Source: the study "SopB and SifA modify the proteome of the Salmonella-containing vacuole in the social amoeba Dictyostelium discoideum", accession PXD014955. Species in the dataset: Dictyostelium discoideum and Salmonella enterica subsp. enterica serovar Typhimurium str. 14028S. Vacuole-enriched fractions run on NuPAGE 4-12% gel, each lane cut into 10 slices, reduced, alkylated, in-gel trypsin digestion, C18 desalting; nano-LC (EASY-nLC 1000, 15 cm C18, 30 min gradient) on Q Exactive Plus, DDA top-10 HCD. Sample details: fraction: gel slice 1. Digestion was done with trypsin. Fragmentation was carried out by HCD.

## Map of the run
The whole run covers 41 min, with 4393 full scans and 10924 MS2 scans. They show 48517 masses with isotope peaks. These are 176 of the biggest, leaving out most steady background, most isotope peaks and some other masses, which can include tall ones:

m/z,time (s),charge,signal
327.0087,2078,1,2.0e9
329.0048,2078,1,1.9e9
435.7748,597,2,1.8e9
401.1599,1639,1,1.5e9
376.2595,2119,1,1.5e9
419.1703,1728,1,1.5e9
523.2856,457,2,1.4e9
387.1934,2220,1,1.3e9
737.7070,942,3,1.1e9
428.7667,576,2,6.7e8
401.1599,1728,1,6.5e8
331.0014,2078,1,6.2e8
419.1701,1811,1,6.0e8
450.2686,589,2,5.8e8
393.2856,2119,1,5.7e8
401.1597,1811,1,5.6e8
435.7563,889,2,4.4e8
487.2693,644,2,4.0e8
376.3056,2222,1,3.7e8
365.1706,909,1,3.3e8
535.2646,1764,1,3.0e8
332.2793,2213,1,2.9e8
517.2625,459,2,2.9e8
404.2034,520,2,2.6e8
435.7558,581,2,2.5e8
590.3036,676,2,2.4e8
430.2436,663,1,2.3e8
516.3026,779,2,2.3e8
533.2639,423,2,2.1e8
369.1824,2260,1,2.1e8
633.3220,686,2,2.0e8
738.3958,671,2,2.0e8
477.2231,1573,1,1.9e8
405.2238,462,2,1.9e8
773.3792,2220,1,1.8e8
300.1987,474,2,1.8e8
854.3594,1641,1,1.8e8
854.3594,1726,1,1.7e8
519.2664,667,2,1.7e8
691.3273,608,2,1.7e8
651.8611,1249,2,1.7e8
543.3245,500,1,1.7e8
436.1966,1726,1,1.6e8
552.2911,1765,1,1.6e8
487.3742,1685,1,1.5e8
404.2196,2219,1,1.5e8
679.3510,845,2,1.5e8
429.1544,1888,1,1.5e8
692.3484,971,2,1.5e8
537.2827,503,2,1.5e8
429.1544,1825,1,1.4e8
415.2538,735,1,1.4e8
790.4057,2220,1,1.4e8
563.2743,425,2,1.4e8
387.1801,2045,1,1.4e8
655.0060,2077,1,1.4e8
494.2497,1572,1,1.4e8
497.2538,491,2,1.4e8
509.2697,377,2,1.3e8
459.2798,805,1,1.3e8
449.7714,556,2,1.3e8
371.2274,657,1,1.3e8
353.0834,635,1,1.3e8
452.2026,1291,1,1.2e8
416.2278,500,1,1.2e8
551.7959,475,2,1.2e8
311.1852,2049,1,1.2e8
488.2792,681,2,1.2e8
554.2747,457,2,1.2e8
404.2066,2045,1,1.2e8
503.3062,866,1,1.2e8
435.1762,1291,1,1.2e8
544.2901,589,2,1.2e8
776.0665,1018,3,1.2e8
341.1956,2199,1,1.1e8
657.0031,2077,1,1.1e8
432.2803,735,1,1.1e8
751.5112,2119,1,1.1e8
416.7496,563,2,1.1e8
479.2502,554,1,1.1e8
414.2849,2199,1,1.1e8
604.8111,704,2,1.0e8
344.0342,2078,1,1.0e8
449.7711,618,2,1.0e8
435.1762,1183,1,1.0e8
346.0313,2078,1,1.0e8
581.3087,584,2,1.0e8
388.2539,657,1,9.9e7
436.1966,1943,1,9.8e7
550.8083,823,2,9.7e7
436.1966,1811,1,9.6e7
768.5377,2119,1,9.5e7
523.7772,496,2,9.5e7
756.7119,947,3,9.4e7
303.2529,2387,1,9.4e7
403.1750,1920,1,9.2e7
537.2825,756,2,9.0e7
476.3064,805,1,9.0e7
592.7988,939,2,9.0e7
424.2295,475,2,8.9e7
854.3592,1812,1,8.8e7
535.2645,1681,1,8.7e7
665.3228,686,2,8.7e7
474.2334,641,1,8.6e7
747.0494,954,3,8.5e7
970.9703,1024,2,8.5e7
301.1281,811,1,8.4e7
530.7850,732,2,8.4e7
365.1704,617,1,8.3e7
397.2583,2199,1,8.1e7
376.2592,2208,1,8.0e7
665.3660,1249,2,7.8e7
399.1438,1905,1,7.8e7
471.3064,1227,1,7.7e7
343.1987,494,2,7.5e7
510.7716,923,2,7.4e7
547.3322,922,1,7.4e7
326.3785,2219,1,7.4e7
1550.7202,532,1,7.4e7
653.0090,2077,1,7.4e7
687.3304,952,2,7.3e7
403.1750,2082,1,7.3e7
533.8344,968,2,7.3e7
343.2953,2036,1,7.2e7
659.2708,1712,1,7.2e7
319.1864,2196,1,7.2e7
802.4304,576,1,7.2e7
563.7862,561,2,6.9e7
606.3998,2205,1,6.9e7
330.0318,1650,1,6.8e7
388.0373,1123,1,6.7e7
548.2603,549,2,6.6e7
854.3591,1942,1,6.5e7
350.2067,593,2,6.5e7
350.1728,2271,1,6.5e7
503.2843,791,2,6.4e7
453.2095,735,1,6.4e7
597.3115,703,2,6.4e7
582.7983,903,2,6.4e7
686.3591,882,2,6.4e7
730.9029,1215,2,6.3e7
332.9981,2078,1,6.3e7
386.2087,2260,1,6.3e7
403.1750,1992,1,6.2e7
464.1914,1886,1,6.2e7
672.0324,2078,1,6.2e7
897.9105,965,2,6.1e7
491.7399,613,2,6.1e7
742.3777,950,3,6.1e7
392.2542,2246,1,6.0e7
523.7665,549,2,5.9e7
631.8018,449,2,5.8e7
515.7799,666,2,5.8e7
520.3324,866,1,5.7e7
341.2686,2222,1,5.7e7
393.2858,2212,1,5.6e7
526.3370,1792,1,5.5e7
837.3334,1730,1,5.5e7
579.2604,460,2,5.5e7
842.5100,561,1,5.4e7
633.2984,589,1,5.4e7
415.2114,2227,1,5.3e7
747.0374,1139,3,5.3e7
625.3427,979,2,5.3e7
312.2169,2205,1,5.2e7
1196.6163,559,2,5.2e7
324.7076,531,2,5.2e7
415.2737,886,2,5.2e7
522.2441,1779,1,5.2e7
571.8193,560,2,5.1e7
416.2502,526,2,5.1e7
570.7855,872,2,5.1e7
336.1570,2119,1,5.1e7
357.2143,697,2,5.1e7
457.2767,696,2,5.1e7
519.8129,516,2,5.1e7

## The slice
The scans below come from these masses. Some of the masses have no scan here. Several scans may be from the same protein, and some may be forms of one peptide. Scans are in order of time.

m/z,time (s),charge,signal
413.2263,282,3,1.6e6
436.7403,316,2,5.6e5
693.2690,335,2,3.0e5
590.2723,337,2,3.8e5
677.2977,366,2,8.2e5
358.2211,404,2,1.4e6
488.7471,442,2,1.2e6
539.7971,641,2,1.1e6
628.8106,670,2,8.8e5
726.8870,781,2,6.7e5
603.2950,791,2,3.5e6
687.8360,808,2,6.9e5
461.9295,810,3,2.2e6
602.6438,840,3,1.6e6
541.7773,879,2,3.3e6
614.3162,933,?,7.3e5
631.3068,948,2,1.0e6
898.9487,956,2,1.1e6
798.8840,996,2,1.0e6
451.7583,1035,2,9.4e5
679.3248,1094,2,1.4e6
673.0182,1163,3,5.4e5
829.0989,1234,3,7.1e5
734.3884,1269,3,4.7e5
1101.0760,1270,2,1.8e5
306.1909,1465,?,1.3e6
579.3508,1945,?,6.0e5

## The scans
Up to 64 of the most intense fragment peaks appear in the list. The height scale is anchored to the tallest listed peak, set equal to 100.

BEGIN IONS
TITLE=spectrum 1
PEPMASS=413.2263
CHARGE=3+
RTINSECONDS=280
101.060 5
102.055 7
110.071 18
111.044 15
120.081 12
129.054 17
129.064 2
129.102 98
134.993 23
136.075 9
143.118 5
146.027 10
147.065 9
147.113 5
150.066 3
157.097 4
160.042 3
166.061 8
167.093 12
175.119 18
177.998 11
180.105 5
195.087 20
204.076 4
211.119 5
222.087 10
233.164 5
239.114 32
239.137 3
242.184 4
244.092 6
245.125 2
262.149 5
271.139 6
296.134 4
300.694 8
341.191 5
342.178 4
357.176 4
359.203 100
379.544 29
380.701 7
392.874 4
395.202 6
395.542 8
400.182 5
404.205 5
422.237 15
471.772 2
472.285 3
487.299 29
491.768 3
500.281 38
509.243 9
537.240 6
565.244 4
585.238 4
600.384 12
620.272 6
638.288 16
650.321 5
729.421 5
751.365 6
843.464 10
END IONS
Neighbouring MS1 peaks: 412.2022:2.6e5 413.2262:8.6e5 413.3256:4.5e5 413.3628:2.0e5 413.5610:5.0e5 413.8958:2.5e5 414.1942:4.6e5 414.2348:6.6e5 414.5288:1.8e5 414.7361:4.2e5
Peptide matches:
* THGVNELKPSR, firm
From: Large ribosomal subunit protein eL15 (rpl15-1, Q86K01)
Annotation: 175.119 [y(1)] | 262.149 [y(2)] | 359.203 [y(3)] | 180.105 [y(3)^2] | 487.299 [y(4)] | 600.384 [y(5)] | 300.694 [y(5)^2] | 729.421 [y(6)] | 843.464 [y(7)] | 422.237 [y(7)^2] | 471.772 [y(8)^2] | 500.281 [y(9)^2] | 379.544 [y(10)^3] | 239.114 [b(2)] | 296.134 [b(3)] | 395.202 [b(4)] | 509.243 [b(5)] | 638.288 [b(6)] | 751.365 [b(7)] | 245.125 [y(2)-17] | 341.191 [y(3)-18] | 342.178 [y(3)-17] | 491.768 [y(9)-17^2] | 620.272 [b(6)-18] | 211.119 [a(2)] | 129.102 [internal GV-28] | 157.097 [internal GV] | 167.093 [internal HG-28] | 195.087 [internal HG] | 242.184 [internal LK] | 244.092 [internal NE] | 271.139 [internal GVN] | 357.176 [internal NEL] | 400.182 [internal GVNE] | 102.055 [imm E] | 110.071 [imm H]

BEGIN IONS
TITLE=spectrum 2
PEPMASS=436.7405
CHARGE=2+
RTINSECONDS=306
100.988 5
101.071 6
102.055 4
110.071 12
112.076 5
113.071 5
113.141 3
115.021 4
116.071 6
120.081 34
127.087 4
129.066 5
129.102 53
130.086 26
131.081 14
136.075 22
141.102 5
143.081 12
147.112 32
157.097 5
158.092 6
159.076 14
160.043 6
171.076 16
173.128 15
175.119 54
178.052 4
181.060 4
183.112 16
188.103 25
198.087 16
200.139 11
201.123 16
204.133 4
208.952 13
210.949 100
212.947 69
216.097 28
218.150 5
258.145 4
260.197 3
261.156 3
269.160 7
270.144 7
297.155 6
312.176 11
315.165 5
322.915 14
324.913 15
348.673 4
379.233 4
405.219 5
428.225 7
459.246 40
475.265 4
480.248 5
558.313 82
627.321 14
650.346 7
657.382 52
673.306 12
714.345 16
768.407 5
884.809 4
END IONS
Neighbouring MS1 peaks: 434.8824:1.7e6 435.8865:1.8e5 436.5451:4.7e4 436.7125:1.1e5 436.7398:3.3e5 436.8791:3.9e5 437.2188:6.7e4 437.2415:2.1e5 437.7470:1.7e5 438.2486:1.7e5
Peptide matches:
* NTVVFHR, firm
From: Large ribosomal subunit protein eL15 (rpl15-1, Q86K01)
Annotation: 175.119 [y(1)] | 312.176 [y(2)] | 459.246 [y(3)] | 558.313 [y(4)] | 657.382 [y(5)] | 216.097 [b(2)] | 315.165 [b(3)] | 158.092 [y(1)-17] | 198.087 [b(2)-18] | 297.155 [b(3)-18] | 188.103 [a(2)] | 428.225 [precursor-17^2] | 110.071 [imm H] | 120.081 [imm F]

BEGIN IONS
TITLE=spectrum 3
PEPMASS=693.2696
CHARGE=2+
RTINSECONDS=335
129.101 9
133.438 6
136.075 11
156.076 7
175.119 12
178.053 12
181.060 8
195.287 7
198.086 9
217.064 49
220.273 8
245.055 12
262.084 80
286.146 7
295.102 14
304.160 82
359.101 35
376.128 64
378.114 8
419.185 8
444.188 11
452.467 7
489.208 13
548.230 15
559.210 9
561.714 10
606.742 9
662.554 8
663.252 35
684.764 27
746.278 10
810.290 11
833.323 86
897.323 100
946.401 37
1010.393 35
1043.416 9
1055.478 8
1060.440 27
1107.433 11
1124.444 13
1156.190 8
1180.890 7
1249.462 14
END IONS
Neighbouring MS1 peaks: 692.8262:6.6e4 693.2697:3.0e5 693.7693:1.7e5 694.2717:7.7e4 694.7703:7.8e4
Peptide matches:
* M[+15.9949]NNLSM[+15.9949]DEDER, firm
From: J domain-containing protein (DDB_G0272342, Q86KX9)
Annotation: 175.119 [y(1)] | 304.160 [y(2)] | 419.185 [y(3)] | 548.230 [y(4)] | 663.252 [y(5)] | 810.290 [y(6)] | 897.323 [y(7)] | 1010.393 [y(8)] | 1124.444 [y(9)] | 262.084 [b(2)] | 376.128 [b(3)] | 489.208 [b(4)] | 286.146 [y(2)-18] | 833.323 [y(7)-64] | 946.401 [y(8)-64] | 1107.433 [y(9)-17] | 198.086 [b(2)-64] | 245.055 [b(2)-17] | 359.101 [b(3)-17] | 559.210 [b(5)-17] | 684.764 [precursor-17^2]

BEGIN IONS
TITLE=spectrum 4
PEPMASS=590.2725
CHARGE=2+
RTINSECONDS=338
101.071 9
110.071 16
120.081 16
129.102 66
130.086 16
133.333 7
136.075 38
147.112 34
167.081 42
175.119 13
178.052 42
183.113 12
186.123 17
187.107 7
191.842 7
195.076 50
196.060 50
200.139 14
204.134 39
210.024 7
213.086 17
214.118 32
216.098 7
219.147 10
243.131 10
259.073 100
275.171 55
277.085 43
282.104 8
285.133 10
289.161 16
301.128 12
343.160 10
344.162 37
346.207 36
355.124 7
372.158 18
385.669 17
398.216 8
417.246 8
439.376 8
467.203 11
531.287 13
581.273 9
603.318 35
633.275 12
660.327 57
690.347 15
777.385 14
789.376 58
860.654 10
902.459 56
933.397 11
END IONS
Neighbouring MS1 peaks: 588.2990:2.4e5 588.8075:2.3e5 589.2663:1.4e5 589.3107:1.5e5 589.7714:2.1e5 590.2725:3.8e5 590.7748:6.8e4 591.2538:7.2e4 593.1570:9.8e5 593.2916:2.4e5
Peptide matches:
* EM[+15.9949]LEENAAAGK at M+1, firm
From: WD repeat-containing protein 3 homolog (wdr3, Q54S79)
Annotation: 147.112 [y(1)] | 204.134 [y(2)] | 275.171 [y(3)] | 346.207 [y(4)] | 417.246 [y(5)] | 531.287 [y(6)] | 660.327 [y(7)] | 789.376 [y(8)] | 902.459 [y(9)] | 277.085 [b(2)] | 129.102 [y(1)-18] | 130.086 [y(1)-17] | 186.123 [y(2)-18] | 187.107 [y(2)-17] | 213.086 [b(2)-64] | 259.073 [b(2)-18] | 372.158 [b(3)-18] | 214.118 [internal AAA] | 243.131 [internal LE]

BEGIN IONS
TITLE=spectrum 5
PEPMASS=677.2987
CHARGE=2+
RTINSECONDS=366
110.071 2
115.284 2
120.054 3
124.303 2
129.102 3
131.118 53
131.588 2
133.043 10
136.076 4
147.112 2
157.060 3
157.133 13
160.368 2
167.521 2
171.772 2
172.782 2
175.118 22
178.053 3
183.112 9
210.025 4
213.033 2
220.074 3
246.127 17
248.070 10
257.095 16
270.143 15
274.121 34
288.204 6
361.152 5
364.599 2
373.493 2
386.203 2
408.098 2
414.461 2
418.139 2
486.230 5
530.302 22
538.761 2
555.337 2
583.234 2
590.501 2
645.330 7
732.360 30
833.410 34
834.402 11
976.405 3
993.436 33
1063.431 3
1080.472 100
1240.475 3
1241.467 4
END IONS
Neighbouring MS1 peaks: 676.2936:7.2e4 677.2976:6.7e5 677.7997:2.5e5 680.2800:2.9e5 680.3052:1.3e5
Peptide matches:
* LC[+57.0215]SC[+57.0215]TSDNQIR, firm
From: WD repeat-containing protein 3 homolog (wdr3, Q54S79)
Annotation: 175.118 [y(1)] | 288.204 [y(2)] | 530.302 [y(4)] | 645.330 [y(5)] | 732.360 [y(6)] | 833.410 [y(7)] | 993.436 [y(8)] | 1080.472 [y(9)] | 274.121 [b(2)] | 361.152 [b(3)] | 976.405 [y(8)-17] | 246.127 [a(2)] | 220.074 [internal C[+57.0215]S-28] | 248.070 [internal C[+57.0215]S] | 408.098 [internal C[+57.0215]SC[+57.0215]] | 133.043 [imm C(cam)]

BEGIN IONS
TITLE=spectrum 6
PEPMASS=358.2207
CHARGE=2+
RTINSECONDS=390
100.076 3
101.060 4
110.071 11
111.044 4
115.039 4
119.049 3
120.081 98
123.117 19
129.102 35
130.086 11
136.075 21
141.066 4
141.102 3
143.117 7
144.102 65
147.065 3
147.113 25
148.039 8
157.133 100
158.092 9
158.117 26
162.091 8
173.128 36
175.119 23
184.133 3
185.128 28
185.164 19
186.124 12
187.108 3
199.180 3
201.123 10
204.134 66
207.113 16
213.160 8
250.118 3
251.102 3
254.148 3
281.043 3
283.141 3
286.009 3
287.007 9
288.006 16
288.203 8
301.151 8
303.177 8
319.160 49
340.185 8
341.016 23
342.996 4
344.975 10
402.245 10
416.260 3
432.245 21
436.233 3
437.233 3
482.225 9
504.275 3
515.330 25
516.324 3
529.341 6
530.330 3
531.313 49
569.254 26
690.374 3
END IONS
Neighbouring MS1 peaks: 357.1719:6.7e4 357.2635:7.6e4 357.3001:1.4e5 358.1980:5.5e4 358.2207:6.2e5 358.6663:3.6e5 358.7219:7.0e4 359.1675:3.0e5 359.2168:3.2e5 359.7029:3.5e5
Peptide matches:
* AIVIDGK, firm
From: Large ribosomal subunit protein uL13 (rpl13a, Q553M7)
Annotation: 147.113 [y(1)] | 204.134 [y(2)] | 319.160 [y(3)] | 432.245 [y(4)] | 531.313 [y(5)] | 185.128 [b(2)] | 129.102 [y(1)-18] | 130.086 [y(1)-17] | 186.124 [y(2)-18] | 187.108 [y(2)-17] | 301.151 [y(3)-18] | 157.133 [a(2)]

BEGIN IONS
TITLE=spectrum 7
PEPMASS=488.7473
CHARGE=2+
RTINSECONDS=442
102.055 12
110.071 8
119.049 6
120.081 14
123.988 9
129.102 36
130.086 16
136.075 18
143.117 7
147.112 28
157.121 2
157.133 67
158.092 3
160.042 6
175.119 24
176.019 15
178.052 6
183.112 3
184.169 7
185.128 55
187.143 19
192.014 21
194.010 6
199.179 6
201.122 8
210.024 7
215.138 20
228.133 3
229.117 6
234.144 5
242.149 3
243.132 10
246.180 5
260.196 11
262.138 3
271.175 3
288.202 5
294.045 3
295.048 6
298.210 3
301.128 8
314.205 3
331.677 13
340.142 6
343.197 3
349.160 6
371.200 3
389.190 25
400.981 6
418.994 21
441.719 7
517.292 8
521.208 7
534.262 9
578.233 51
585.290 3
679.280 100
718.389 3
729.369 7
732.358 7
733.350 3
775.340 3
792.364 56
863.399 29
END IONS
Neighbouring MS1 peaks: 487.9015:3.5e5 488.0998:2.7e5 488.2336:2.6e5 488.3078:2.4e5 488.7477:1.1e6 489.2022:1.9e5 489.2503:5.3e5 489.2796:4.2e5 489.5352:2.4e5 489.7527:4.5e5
Peptide matches:
* LAITGC[+57.0215]GER, firm
From: WD repeat-containing protein 3 homolog (wdr3, Q54S79)
Annotation: 175.119 [y(1)] | 521.208 [y(4)] | 578.233 [y(5)] | 679.280 [y(6)] | 340.142 [y(6)^2] | 792.364 [y(7)] | 863.399 [y(8)] | 185.128 [b(2)] | 298.210 [b(3)] | 158.092 [y(1)-17] | 775.340 [y(7)-17] | 157.133 [a(2)] | 187.143 [internal IT-28] | 215.138 [internal IT] | 343.197 [internal AITG] | 102.055 [imm E]

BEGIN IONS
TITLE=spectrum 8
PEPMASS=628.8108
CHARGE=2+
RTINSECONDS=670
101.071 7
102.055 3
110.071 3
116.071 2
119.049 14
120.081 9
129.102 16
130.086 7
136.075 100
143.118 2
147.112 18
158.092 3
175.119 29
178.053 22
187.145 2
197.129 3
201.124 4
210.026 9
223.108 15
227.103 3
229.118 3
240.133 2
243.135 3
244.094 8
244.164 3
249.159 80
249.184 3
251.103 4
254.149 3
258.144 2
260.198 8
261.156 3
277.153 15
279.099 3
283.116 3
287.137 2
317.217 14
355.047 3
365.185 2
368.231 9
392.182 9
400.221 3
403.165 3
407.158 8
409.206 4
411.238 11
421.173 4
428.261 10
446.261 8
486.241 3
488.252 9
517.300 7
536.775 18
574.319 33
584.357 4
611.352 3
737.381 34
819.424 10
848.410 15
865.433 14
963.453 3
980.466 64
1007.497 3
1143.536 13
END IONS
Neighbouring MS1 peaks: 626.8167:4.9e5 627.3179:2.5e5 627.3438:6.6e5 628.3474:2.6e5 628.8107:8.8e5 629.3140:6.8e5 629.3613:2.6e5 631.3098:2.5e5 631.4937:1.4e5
Peptide matches:
* LYDQYGAEGLK, firm
From: J domain-containing protein (DDB_G0272342, Q86KX9)
Annotation: 147.112 [y(1)] | 260.198 [y(2)] | 317.217 [y(3)] | 446.261 [y(4)] | 517.300 [y(5)] | 574.319 [y(6)] | 737.381 [y(7)] | 865.433 [y(8)] | 980.466 [y(9)] | 1143.536 [y(10)] | 277.153 [b(2)] | 392.182 [b(3)] | 129.102 [y(1)-18] | 130.086 [y(1)-17] | 848.410 [y(8)-17] | 963.453 [y(9)-17] | 249.159 [a(2)] | 244.094 [internal DQ] | 251.103 [internal YD-28] | 279.099 [internal YD] | 407.158 [internal YDQ] | 421.173 [internal YGAE] | 101.071 [imm Q] | 102.055 [imm E] | 136.075 [imm Y]

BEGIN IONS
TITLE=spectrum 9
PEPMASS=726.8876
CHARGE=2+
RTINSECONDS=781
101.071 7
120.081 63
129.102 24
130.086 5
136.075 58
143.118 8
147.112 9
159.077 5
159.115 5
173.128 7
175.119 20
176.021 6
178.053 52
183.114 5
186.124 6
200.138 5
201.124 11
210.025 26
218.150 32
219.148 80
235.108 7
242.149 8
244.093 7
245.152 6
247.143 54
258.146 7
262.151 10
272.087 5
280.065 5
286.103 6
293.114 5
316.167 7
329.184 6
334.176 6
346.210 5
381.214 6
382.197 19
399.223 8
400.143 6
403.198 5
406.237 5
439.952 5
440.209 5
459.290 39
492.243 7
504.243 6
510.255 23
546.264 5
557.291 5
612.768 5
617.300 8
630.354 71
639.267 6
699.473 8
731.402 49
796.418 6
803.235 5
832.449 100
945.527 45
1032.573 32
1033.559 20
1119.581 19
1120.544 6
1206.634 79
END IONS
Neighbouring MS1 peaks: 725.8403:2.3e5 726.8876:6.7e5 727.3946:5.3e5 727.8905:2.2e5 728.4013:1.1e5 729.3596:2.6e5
Peptide matches:
* VFSSSLTTPTGISR, firm
From: Myosin-G heavy chain (myoG, Q86AC8)
Annotation: 175.119 [y(1)] | 262.151 [y(2)] | 630.354 [y(6)] | 731.402 [y(7)] | 832.449 [y(8)] | 945.527 [y(9)] | 1032.573 [y(10)] | 1119.581 [y(11)] | 1206.634 [y(12)] | 247.143 [b(2)] | 334.176 [b(3)] | 316.167 [b(3)-18] | 403.198 [b(4)-18] | 219.148 [a(2)] | 159.077 [internal TG] | 173.128 [internal SL-28] | 183.114 [internal SL-18] | 201.124 [internal SL] | 235.108 [internal FS] | 258.146 [internal GIS] | 120.081 [imm F]

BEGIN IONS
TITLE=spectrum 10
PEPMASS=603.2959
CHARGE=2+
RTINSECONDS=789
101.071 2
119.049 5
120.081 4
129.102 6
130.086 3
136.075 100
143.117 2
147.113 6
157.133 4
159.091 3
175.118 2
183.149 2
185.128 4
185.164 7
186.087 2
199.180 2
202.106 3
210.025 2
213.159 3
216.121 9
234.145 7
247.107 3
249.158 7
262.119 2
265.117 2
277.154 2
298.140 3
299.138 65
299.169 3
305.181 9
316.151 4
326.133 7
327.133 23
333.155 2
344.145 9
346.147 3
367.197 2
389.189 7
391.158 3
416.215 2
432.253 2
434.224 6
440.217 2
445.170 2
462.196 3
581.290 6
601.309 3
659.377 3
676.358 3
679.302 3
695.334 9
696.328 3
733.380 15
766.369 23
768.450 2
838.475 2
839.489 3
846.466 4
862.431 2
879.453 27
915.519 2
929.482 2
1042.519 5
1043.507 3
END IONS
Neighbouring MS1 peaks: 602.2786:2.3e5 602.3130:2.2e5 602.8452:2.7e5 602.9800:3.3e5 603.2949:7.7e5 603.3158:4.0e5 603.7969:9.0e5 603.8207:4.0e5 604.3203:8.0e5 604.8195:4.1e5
Peptide matches:
* YYLANFEASK, firm
From: Equilibrative nucleoside transporter family protein (DDB_G0283439, Q54R17)
Annotation: 147.113 [y(1)] | 234.145 [y(2)] | 305.181 [y(3)] | 434.224 [y(4)] | 581.290 [y(5)] | 695.334 [y(6)] | 766.369 [y(7)] | 879.453 [y(8)] | 1042.519 [y(9)] | 327.133 [b(2)] | 440.217 [b(3)] | 129.102 [y(1)-18] | 130.086 [y(1)-17] | 416.215 [y(4)-18] | 862.431 [y(8)-17] | 299.138 [a(2)] | 157.133 [internal LA-28] | 185.128 [internal LA] | 186.087 [internal AN] | 249.158 [internal YL-28] | 262.119 [internal NF] | 277.154 [internal YL] | 299.169 [internal LAN] | 333.155 [internal ANF] | 391.158 [internal NFE] | 462.196 [internal ANFE] | 120.081 [imm F] | 136.075 [imm Y]

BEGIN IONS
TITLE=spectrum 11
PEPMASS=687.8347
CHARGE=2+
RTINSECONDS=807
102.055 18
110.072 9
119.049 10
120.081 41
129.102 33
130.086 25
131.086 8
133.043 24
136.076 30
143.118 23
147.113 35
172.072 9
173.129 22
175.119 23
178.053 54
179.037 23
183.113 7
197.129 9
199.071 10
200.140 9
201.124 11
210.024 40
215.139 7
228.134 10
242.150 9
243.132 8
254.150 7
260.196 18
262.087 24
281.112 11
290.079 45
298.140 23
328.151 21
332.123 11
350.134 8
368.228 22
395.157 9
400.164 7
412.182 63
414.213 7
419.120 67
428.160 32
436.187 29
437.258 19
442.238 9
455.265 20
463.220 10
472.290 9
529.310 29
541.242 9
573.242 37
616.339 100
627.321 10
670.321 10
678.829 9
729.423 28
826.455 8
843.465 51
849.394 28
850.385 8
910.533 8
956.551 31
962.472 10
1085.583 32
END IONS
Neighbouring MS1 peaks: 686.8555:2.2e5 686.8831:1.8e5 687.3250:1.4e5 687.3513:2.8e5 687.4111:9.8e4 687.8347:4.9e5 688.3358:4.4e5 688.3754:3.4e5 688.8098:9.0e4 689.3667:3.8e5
Peptide matches:
* C[+57.0215]EELNISGPLSR, firm
From: Large ribosomal subunit protein uL13 (rpl13a, Q553M7)
Annotation: 175.119 [y(1)] | 472.290 [y(4)] | 529.310 [y(5)] | 616.339 [y(6)] | 729.423 [y(7)] | 843.465 [y(8)] | 956.551 [y(9)] | 1085.583 [y(10)] | 290.079 [b(2)] | 419.120 [b(3)] | 455.265 [y(4)-17] | 133.043 [a(1)] | 262.087 [a(2)] | 678.829 [precursor-18^2] | 102.055 [imm E]

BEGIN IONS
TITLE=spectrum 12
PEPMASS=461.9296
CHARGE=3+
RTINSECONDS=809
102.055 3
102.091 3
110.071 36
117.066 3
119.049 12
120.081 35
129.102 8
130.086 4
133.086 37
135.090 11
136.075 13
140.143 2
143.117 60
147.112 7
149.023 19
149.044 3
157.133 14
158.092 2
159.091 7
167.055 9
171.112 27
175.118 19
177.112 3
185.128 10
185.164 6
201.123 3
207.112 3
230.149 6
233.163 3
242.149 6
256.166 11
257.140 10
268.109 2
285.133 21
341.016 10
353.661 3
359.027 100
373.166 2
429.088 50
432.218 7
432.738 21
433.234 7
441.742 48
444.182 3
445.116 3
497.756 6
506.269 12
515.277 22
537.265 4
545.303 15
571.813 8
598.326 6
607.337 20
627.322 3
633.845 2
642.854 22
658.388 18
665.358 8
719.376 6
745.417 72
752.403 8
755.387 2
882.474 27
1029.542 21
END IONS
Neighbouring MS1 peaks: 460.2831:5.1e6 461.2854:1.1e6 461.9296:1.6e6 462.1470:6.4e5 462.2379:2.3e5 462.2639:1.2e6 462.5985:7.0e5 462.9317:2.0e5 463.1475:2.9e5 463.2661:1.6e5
Peptide matches:
* VAAIFHSIIQER, firm
From: Probable lanosterol 14-alpha demethylase (cyp51, Q1ZXH9)
Annotation: 175.118 [y(1)] | 432.218 [y(3)] | 545.303 [y(4)] | 658.388 [y(5)] | 745.417 [y(6)] | 882.474 [y(7)] | 441.742 [y(7)^2] | 1029.542 [y(8)] | 515.277 [y(8)^2] | 571.813 [y(9)^2] | 607.337 [y(10)^2] | 642.854 [y(11)^2] | 171.112 [b(2)] | 242.149 [b(3)] | 158.092 [y(1)-17] | 432.738 [y(7)-18^2] | 433.234 [y(7)-17^2] | 506.269 [y(8)-18^2] | 598.326 [y(10)-18^2] | 633.845 [y(11)-18^2] | 143.117 [a(2)] | 157.133 [internal AI-28] | 185.128 [internal AI] | 201.123 [internal SI] | 256.166 [internal AAI] | 257.140 [internal FH-28] | 285.133 [internal FH] | 102.055 [imm E] | 110.071 [imm H] | 120.081 [imm F]

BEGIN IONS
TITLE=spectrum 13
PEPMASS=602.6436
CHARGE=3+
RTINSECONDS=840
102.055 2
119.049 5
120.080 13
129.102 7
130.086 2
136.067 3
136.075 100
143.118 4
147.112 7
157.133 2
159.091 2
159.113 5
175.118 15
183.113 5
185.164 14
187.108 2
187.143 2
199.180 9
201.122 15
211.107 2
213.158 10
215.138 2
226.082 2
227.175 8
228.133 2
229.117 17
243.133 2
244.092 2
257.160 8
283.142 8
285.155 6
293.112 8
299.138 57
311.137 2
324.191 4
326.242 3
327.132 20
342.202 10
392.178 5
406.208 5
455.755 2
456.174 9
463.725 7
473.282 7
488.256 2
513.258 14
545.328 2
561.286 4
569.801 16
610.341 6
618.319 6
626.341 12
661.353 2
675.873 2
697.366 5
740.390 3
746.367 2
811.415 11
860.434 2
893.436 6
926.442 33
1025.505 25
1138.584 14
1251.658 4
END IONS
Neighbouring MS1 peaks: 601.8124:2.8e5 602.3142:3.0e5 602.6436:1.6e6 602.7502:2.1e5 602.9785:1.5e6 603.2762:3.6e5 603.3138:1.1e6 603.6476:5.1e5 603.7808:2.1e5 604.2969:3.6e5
Peptide matches:
* YYEVILVDNSHNAIR, firm
From: Large ribosomal subunit protein eL15 (rpl15-1, Q86K01)
Annotation: 175.118 [y(1)] | 473.282 [y(4)] | 610.341 [y(5)] | 697.366 [y(6)] | 811.415 [y(7)] | 406.208 [y(7)^2] | 926.442 [y(8)] | 463.725 [y(8)^2] | 1025.505 [y(9)] | 513.258 [y(9)^2] | 1138.584 [y(10)] | 569.801 [y(10)^2] | 1251.658 [y(11)] | 626.341 [y(11)^2] | 675.873 [y(12)^2] | 740.390 [y(13)^2] | 327.132 [b(2)] | 456.174 [b(3)] | 561.286 [y(10)-17^2] | 299.138 [a(2)] | 185.164 [internal VI-28] | 199.180 [internal IL-28] | 201.122 [internal EV-28] | 211.107 [internal EV-18] | 213.158 [internal VI] | 227.175 [internal IL] | 229.117 [internal EV] | 293.112 [internal YE] | 324.191 [internal EVI-18] | 326.242 [internal VIL] | 342.202 [internal EVI] | 392.178 [internal YEV] | 102.055 [imm E] | 136.075 [imm Y]

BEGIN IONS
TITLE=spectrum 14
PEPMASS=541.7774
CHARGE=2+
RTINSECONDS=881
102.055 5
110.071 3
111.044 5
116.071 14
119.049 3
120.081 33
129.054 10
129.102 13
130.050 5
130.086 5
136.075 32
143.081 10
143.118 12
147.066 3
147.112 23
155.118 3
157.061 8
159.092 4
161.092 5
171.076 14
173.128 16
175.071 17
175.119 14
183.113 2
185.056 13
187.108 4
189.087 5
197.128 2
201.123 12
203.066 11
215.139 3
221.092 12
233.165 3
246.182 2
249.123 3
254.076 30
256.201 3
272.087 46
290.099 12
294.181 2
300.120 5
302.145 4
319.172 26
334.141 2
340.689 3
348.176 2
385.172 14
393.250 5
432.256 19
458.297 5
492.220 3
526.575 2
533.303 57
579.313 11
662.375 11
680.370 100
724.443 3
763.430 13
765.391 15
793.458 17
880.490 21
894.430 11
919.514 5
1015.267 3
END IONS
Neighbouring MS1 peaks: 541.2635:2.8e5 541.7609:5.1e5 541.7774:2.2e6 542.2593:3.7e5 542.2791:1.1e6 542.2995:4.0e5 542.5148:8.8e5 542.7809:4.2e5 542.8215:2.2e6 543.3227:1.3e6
Peptide matches:
* DSSLFTIGSR, firm
From: Uncharacterized protein (DDB_G0293034, Q54CD7)
Annotation: 175.119 [y(1)] | 319.172 [y(3)] | 432.256 [y(4)] | 533.303 [y(5)] | 680.370 [y(6)] | 340.689 [y(6)^2] | 793.458 [y(7)] | 880.490 [y(8)] | 203.066 [b(2)] | 290.099 [b(3)] | 302.145 [y(3)-17] | 185.056 [b(2)-18] | 272.087 [b(3)-18] | 385.172 [b(4)-18] | 175.071 [a(2)] | 173.128 [internal SL-28] | 183.113 [internal SL-18] | 197.128 [internal TI-18] | 201.123 [internal SL] | 215.139 [internal TI] | 249.123 [internal FT] | 120.081 [imm F]

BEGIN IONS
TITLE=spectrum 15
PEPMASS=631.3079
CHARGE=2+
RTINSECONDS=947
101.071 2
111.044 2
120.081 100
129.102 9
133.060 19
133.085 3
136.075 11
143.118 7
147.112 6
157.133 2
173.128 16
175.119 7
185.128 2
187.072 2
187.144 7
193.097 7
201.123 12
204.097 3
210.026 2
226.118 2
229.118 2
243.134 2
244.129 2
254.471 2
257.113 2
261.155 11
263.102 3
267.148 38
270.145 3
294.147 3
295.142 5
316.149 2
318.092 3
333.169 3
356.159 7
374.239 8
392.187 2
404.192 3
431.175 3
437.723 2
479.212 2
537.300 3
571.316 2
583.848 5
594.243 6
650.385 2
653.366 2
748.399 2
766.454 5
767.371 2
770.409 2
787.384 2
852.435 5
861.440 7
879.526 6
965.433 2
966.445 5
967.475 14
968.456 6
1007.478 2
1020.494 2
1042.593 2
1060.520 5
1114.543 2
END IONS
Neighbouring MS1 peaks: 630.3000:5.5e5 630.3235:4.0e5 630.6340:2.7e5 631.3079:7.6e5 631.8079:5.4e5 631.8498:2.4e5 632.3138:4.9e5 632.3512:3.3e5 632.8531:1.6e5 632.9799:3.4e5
Peptide matches:
* FFDSDLYLNK, firm
From: WD repeat-containing protein 3 homolog (wdr3, Q54S79)
Annotation: 147.112 [y(1)] | 261.155 [y(2)] | 374.239 [y(3)] | 537.300 [y(4)] | 650.385 [y(5)] | 852.435 [y(7)] | 967.475 [y(8)] | 1114.543 [y(9)] | 295.142 [b(2)] | 129.102 [y(1)-18] | 244.129 [y(2)-17] | 267.148 [a(2)] | 201.123 [internal DL-28] | 229.118 [internal DL] | 263.102 [internal FD] | 316.149 [internal SDL] | 318.092 [internal DSD] | 431.175 [internal DSDL] | 479.212 [internal SDLY] | 120.081 [imm F] | 136.075 [imm Y]

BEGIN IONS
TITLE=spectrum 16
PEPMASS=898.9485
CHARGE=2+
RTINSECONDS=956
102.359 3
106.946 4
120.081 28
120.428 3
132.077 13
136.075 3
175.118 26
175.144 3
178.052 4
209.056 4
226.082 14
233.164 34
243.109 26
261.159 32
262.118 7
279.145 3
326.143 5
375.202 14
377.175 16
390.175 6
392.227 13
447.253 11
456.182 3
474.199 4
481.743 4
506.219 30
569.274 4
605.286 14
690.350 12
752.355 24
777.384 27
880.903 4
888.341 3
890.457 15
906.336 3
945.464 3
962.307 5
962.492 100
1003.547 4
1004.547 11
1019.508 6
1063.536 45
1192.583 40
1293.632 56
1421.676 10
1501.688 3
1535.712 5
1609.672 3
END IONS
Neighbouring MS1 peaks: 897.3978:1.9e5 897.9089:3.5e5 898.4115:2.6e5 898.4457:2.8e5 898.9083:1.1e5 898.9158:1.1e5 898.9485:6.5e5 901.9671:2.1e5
Peptide matches:
* IFNQTETPIFVESDR at M+1, firm
From: WD repeat-containing protein 3 homolog (wdr3, Q54S79)
Annotation: 175.118 [y(1)] | 377.175 [y(3)] | 506.219 [y(4)] | 605.286 [y(5)] | 752.355 [y(6)] | 962.492 [y(8)] | 481.743 [y(8)^2] | 1063.536 [y(9)] | 1192.583 [y(10)] | 1293.632 [y(11)] | 1421.676 [y(12)] | 261.159 [b(2)] | 375.202 [b(3)] | 945.464 [y(8)-17] | 233.164 [a(2)] | 243.109 [internal NQ] | 262.118 [internal FN] | 390.175 [internal FNQ] | 120.081 [imm F]

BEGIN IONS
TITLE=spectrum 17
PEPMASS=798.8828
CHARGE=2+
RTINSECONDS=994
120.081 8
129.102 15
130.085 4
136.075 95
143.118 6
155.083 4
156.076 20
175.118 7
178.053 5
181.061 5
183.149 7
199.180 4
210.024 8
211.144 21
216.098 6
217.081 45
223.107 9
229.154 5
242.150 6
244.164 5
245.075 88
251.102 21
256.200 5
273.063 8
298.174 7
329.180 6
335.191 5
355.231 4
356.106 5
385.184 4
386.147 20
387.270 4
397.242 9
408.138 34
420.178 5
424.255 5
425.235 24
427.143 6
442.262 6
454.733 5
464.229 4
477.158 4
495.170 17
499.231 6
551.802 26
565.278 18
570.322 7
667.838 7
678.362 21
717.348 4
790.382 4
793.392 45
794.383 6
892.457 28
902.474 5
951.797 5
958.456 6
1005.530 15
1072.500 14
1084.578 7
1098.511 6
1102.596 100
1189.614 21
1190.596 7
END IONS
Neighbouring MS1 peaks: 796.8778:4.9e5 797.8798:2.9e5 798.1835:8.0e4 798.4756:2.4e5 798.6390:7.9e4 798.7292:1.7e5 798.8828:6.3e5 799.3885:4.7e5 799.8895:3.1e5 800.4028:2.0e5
Peptide matches:
* DEYSPLVDITETSK, firm
From: Equilibrative nucleoside transporter family protein (DDB_G0283439, Q54R17)
Annotation: 335.191 [y(3)] | 464.229 [y(4)] | 565.278 [y(5)] | 678.362 [y(6)] | 793.392 [y(7)] | 892.457 [y(8)] | 1005.530 [y(9)] | 1102.596 [y(10)] | 551.802 [y(10)^2] | 1189.614 [y(11)] | 245.075 [b(2)] | 408.138 [b(3)] | 495.170 [b(4)] | 129.102 [y(1)-18] | 130.085 [y(1)-17] | 1084.578 [y(10)-18] | 667.838 [y(12)-18^2] | 477.158 [b(4)-18] | 217.081 [a(2)] | 183.149 [internal PL-28] | 211.144 [internal PL] | 223.107 [internal YS-28] | 251.102 [internal YS] | 298.174 [internal SPL] | 397.242 [internal SPLV] | 425.235 [internal PLVD] | 136.075 [imm Y]

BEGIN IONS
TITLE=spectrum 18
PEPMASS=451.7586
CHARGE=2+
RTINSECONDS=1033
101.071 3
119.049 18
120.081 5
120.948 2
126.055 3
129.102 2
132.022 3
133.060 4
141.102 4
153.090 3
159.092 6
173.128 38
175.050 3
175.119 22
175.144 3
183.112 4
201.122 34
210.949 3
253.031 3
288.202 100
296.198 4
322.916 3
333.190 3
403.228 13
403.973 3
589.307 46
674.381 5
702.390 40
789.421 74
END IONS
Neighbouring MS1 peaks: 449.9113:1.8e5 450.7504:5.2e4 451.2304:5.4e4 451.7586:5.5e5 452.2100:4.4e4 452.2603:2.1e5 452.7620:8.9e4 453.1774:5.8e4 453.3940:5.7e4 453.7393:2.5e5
Peptide matches:
* ISIWDLR, firm
From: WD repeat-containing protein 3 homolog (wdr3, Q54S79)
Annotation: 175.119 [y(1)] | 288.202 [y(2)] | 403.228 [y(3)] | 589.307 [y(4)] | 702.390 [y(5)] | 789.421 [y(6)] | 201.122 [b(2)] | 183.112 [b(2)-18] | 296.198 [b(3)-18] | 173.128 [a(2)] | 159.092 [imm W]

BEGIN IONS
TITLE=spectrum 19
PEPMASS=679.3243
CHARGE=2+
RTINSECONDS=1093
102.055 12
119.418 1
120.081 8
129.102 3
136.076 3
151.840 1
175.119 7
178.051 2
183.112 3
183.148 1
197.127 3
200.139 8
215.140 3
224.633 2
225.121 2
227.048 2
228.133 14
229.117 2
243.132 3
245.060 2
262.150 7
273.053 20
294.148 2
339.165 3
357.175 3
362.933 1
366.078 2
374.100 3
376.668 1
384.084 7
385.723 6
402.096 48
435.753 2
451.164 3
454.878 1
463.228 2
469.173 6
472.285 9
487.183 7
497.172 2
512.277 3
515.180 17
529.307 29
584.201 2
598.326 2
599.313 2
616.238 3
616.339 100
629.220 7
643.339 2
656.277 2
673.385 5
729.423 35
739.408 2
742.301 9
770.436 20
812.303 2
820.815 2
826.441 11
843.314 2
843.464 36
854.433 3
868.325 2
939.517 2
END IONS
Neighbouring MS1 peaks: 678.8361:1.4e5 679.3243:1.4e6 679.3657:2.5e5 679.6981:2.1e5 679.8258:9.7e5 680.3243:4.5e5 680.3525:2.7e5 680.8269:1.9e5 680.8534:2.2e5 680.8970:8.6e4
Relative to scan 11, this peptide measures about 17.02 Da lighter. Shared peaks include that scan's y(1), y(4), y(5), y(6), y(7) and y(8). Moved by the same mass: scan 11's b(2) to 273.053, b(3) to 402.096.
Peptide matches:
* C[+39.9949]EELNISGPLSR, fair
From: Large ribosomal subunit protein uL13 (rpl13a, Q553M7), if the peptide is right
Annotation: 175.119 [y(1)] | 262.150 [y(2)] | 472.285 [y(4)] | 529.307 [y(5)] | 616.339 [y(6)] | 729.423 [y(7)] | 843.464 [y(8)] | 273.053 [b(2)] | 402.096 [b(3)] | 515.180 [b(4)] | 629.220 [b(5)] | 742.301 [b(6)] | 512.277 [y(5)-17] | 598.326 [y(6)-18] | 599.313 [y(6)-17] | 826.441 [y(8)-17] | 939.517 [y(9)-17] | 384.084 [b(3)-18] | 497.172 [b(4)-18] | 812.303 [b(7)-17] | 245.060 [a(2)] | 374.100 [a(3)] | 487.183 [a(4)] | 200.139 [internal LN-28] | 215.140 [internal EL-28] | 225.121 [internal EL-18] | 228.133 [internal LN] | 243.132 [internal EL] | 339.165 [internal ELN-18] | 357.175 [internal ELN] | 102.055 [imm E]

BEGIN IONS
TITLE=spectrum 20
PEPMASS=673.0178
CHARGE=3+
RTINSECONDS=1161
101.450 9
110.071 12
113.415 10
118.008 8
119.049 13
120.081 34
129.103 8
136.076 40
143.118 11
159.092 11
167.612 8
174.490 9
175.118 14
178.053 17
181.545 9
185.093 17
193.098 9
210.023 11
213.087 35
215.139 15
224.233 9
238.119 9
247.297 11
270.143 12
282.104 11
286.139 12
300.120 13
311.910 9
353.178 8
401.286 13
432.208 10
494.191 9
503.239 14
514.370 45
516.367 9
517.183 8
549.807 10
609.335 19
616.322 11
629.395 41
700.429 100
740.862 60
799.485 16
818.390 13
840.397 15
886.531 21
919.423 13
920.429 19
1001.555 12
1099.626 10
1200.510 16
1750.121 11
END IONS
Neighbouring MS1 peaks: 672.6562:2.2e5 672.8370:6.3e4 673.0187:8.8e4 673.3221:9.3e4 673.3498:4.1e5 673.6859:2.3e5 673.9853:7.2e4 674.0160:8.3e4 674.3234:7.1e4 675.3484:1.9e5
Peptide matches:
* FFHAISDTPDSVADILIR, firm
From: Uncharacterized protein (DDB_G0293034, Q54CD7)
Annotation: 175.118 [y(1)] | 401.286 [y(3)] | 514.370 [y(4)] | 629.395 [y(5)] | 700.429 [y(6)] | 886.531 [y(8)] | 1001.555 [y(9)] | 549.807 [y(10)^2] | 503.239 [b(4)] | 616.322 [b(5)] | 818.390 [b(7)] | 919.423 [b(8)] | 185.093 [internal PD-28] | 213.087 [internal PD] | 286.139 [internal VAD] | 300.120 [internal PDS] | 110.071 [imm H] | 120.081 [imm F]

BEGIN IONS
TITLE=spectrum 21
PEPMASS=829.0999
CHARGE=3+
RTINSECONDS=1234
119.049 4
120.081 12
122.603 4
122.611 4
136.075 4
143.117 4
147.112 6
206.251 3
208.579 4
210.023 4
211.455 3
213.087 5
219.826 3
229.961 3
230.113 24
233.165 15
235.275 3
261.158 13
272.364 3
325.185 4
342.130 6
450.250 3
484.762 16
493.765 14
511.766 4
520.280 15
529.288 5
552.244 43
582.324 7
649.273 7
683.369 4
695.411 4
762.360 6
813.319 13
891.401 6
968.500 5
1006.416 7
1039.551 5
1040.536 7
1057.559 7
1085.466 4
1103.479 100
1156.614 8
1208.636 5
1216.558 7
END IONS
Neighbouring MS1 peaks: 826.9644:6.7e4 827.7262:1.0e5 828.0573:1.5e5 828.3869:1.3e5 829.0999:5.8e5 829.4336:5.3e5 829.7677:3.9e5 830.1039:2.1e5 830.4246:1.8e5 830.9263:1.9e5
Peptide matches:
* FIVNTPINSAVIIPDEINEDGSK, good
From: WD repeat-containing protein 3 homolog (wdr3, Q54S79)
Annotation: 147.112 [y(1)] | 649.273 [y(6)] | 762.360 [y(7)] | 891.401 [y(8)] | 1006.416 [y(9)] | 1103.479 [y(10)] | 552.244 [y(10)^2] | 1216.558 [y(11)] | 261.158 [b(2)] | 1057.559 [b(10)] | 1156.614 [b(11)] | 1085.466 [y(10)-18] | 1039.551 [b(10)-18] | 1040.536 [b(10)-17] | 233.165 [a(2)] | 213.087 [internal PD] | 325.185 [internal PIN] | 342.130 [internal PDE] | 582.324 [internal PINSAV] | 120.081 [imm F]

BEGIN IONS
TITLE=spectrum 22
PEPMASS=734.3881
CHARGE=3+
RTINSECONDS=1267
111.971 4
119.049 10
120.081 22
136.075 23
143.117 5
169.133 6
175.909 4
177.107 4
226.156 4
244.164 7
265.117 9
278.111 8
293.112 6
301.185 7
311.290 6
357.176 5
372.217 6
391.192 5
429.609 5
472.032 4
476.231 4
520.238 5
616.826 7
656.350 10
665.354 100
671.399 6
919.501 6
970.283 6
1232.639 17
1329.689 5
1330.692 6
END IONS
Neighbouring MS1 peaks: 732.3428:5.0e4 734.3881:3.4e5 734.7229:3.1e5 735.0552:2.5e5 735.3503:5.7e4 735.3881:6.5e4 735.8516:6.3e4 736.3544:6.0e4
Peptide matches:
* YNLEVGPVPPTDFTSLVAGPK, good
From: Probable lanosterol 14-alpha demethylase (cyp51, Q1ZXH9)
Annotation: 244.164 [y(2)] | 301.185 [y(3)] | 372.217 [y(4)] | 671.399 [y(7)] | 919.501 [y(9)] | 1232.639 [y(12)] | 616.826 [y(12)^2] | 1329.689 [y(13)] | 665.354 [y(13)^2] | 278.111 [b(2)] | 391.192 [b(3)] | 520.238 [b(4)] | 656.350 [y(13)-18^2] | 357.176 [internal NLE] | 120.081 [imm F] | 136.075 [imm Y] | 1330.692 [y(13) isotope]

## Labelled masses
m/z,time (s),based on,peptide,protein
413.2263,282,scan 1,THGVNELKPSR,rpl15-1
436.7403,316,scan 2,NTVVFHR,rpl15-1
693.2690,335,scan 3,M[+15.9949]NNLSM[+15.9949]DEDER,J domain-containing protein (Q86KX9)
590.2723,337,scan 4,EM[+15.9949]LEENAAAGK at M+1,wdr3
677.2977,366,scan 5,LC[+57.0215]SC[+57.0215]TSDNQIR,wdr3
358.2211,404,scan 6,AIVIDGK,rpl13a
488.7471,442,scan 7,LAITGC[+57.0215]GER,wdr3
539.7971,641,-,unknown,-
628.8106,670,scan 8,LYDQYGAEGLK,J domain-containing protein (Q86KX9)
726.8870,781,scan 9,VFSSSLTTPTGISR,myoG
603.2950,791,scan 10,YYLANFEASK,Equilibrative nucleoside transporter family protein (Q54R17)
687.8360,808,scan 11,C[+57.0215]EELNISGPLSR,rpl13a
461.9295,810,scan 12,VAAIFHSIIQER,cyp51
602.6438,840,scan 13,YYEVILVDNSHNAIR,rpl15-1
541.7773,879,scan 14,DSSLFTIGSR,Uncharacterized protein (Q54CD7)
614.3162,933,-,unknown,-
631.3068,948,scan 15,FFDSDLYLNK,wdr3
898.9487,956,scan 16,IFNQTETPIFVESDR at M+1,wdr3
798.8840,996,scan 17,DEYSPLVDITETSK,Equilibrative nucleoside transporter family protein (Q54R17)
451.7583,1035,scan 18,ISIWDLR,wdr3
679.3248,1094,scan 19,C[+39.9949]EELNISGPLSR (uncertain),"rpl13a, if the peptide is right"
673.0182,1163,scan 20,FFHAISDTPDSVADILIR,Uncharacterized protein (Q54CD7)
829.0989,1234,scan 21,FIVNTPINSAVIIPDEINEDGSK,wdr3
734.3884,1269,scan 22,YNLEVGPVPPTDFTSLVAGPK,cyp51
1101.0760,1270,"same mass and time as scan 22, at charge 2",YNLEVGPVPPTDFTSLVAGPK,cyp51
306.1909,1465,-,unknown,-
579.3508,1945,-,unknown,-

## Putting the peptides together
- Scans 1, 2 and 13: 3 peptides of Large ribosomal subunit protein eL15 (rpl15-1, Q86K01). These scans cover residues 86-96, 129-143 and 197-203 of its 205 residues.
- Scans 3 and 8: 2 peptides of J domain-containing protein (DDB_G0272342, Q86KX9). These scans cover residues 66-76 and 299-309 of its 426 residues.
- Scans 4, 5, 7, 15, 16, 18 and 21: 7 peptides of WD repeat-containing protein 3 homolog (wdr3, Q54S79). These scans cover residues 30-45, 200-210, 231-253, 683-697, 719-729 and 899-908 of its 942 residues.
- Scans 6 and 11: 2 peptides of Large ribosomal subunit protein uL13 (rpl13a, Q553M7). These scans cover residues 6-12 and 38-49 of its 187 residues. Scan 19 may belong here too.
- Scans 10 and 17: 2 peptides of Equilibrative nucleoside transporter family protein (DDB_G0283439, Q54R17). These scans cover residues 5-18 and 219-228 of its 430 residues.
- Scans 12 and 22: 2 peptides of Probable lanosterol 14-alpha demethylase (cyp51, Q1ZXH9). These scans cover residues 225-236 and 434-454 of its 466 residues.
- Scans 14 and 20: 2 peptides of Uncharacterized protein (DDB_G0293034, Q54CD7). These scans cover residues 246-263 and 272-281 of its 313 residues.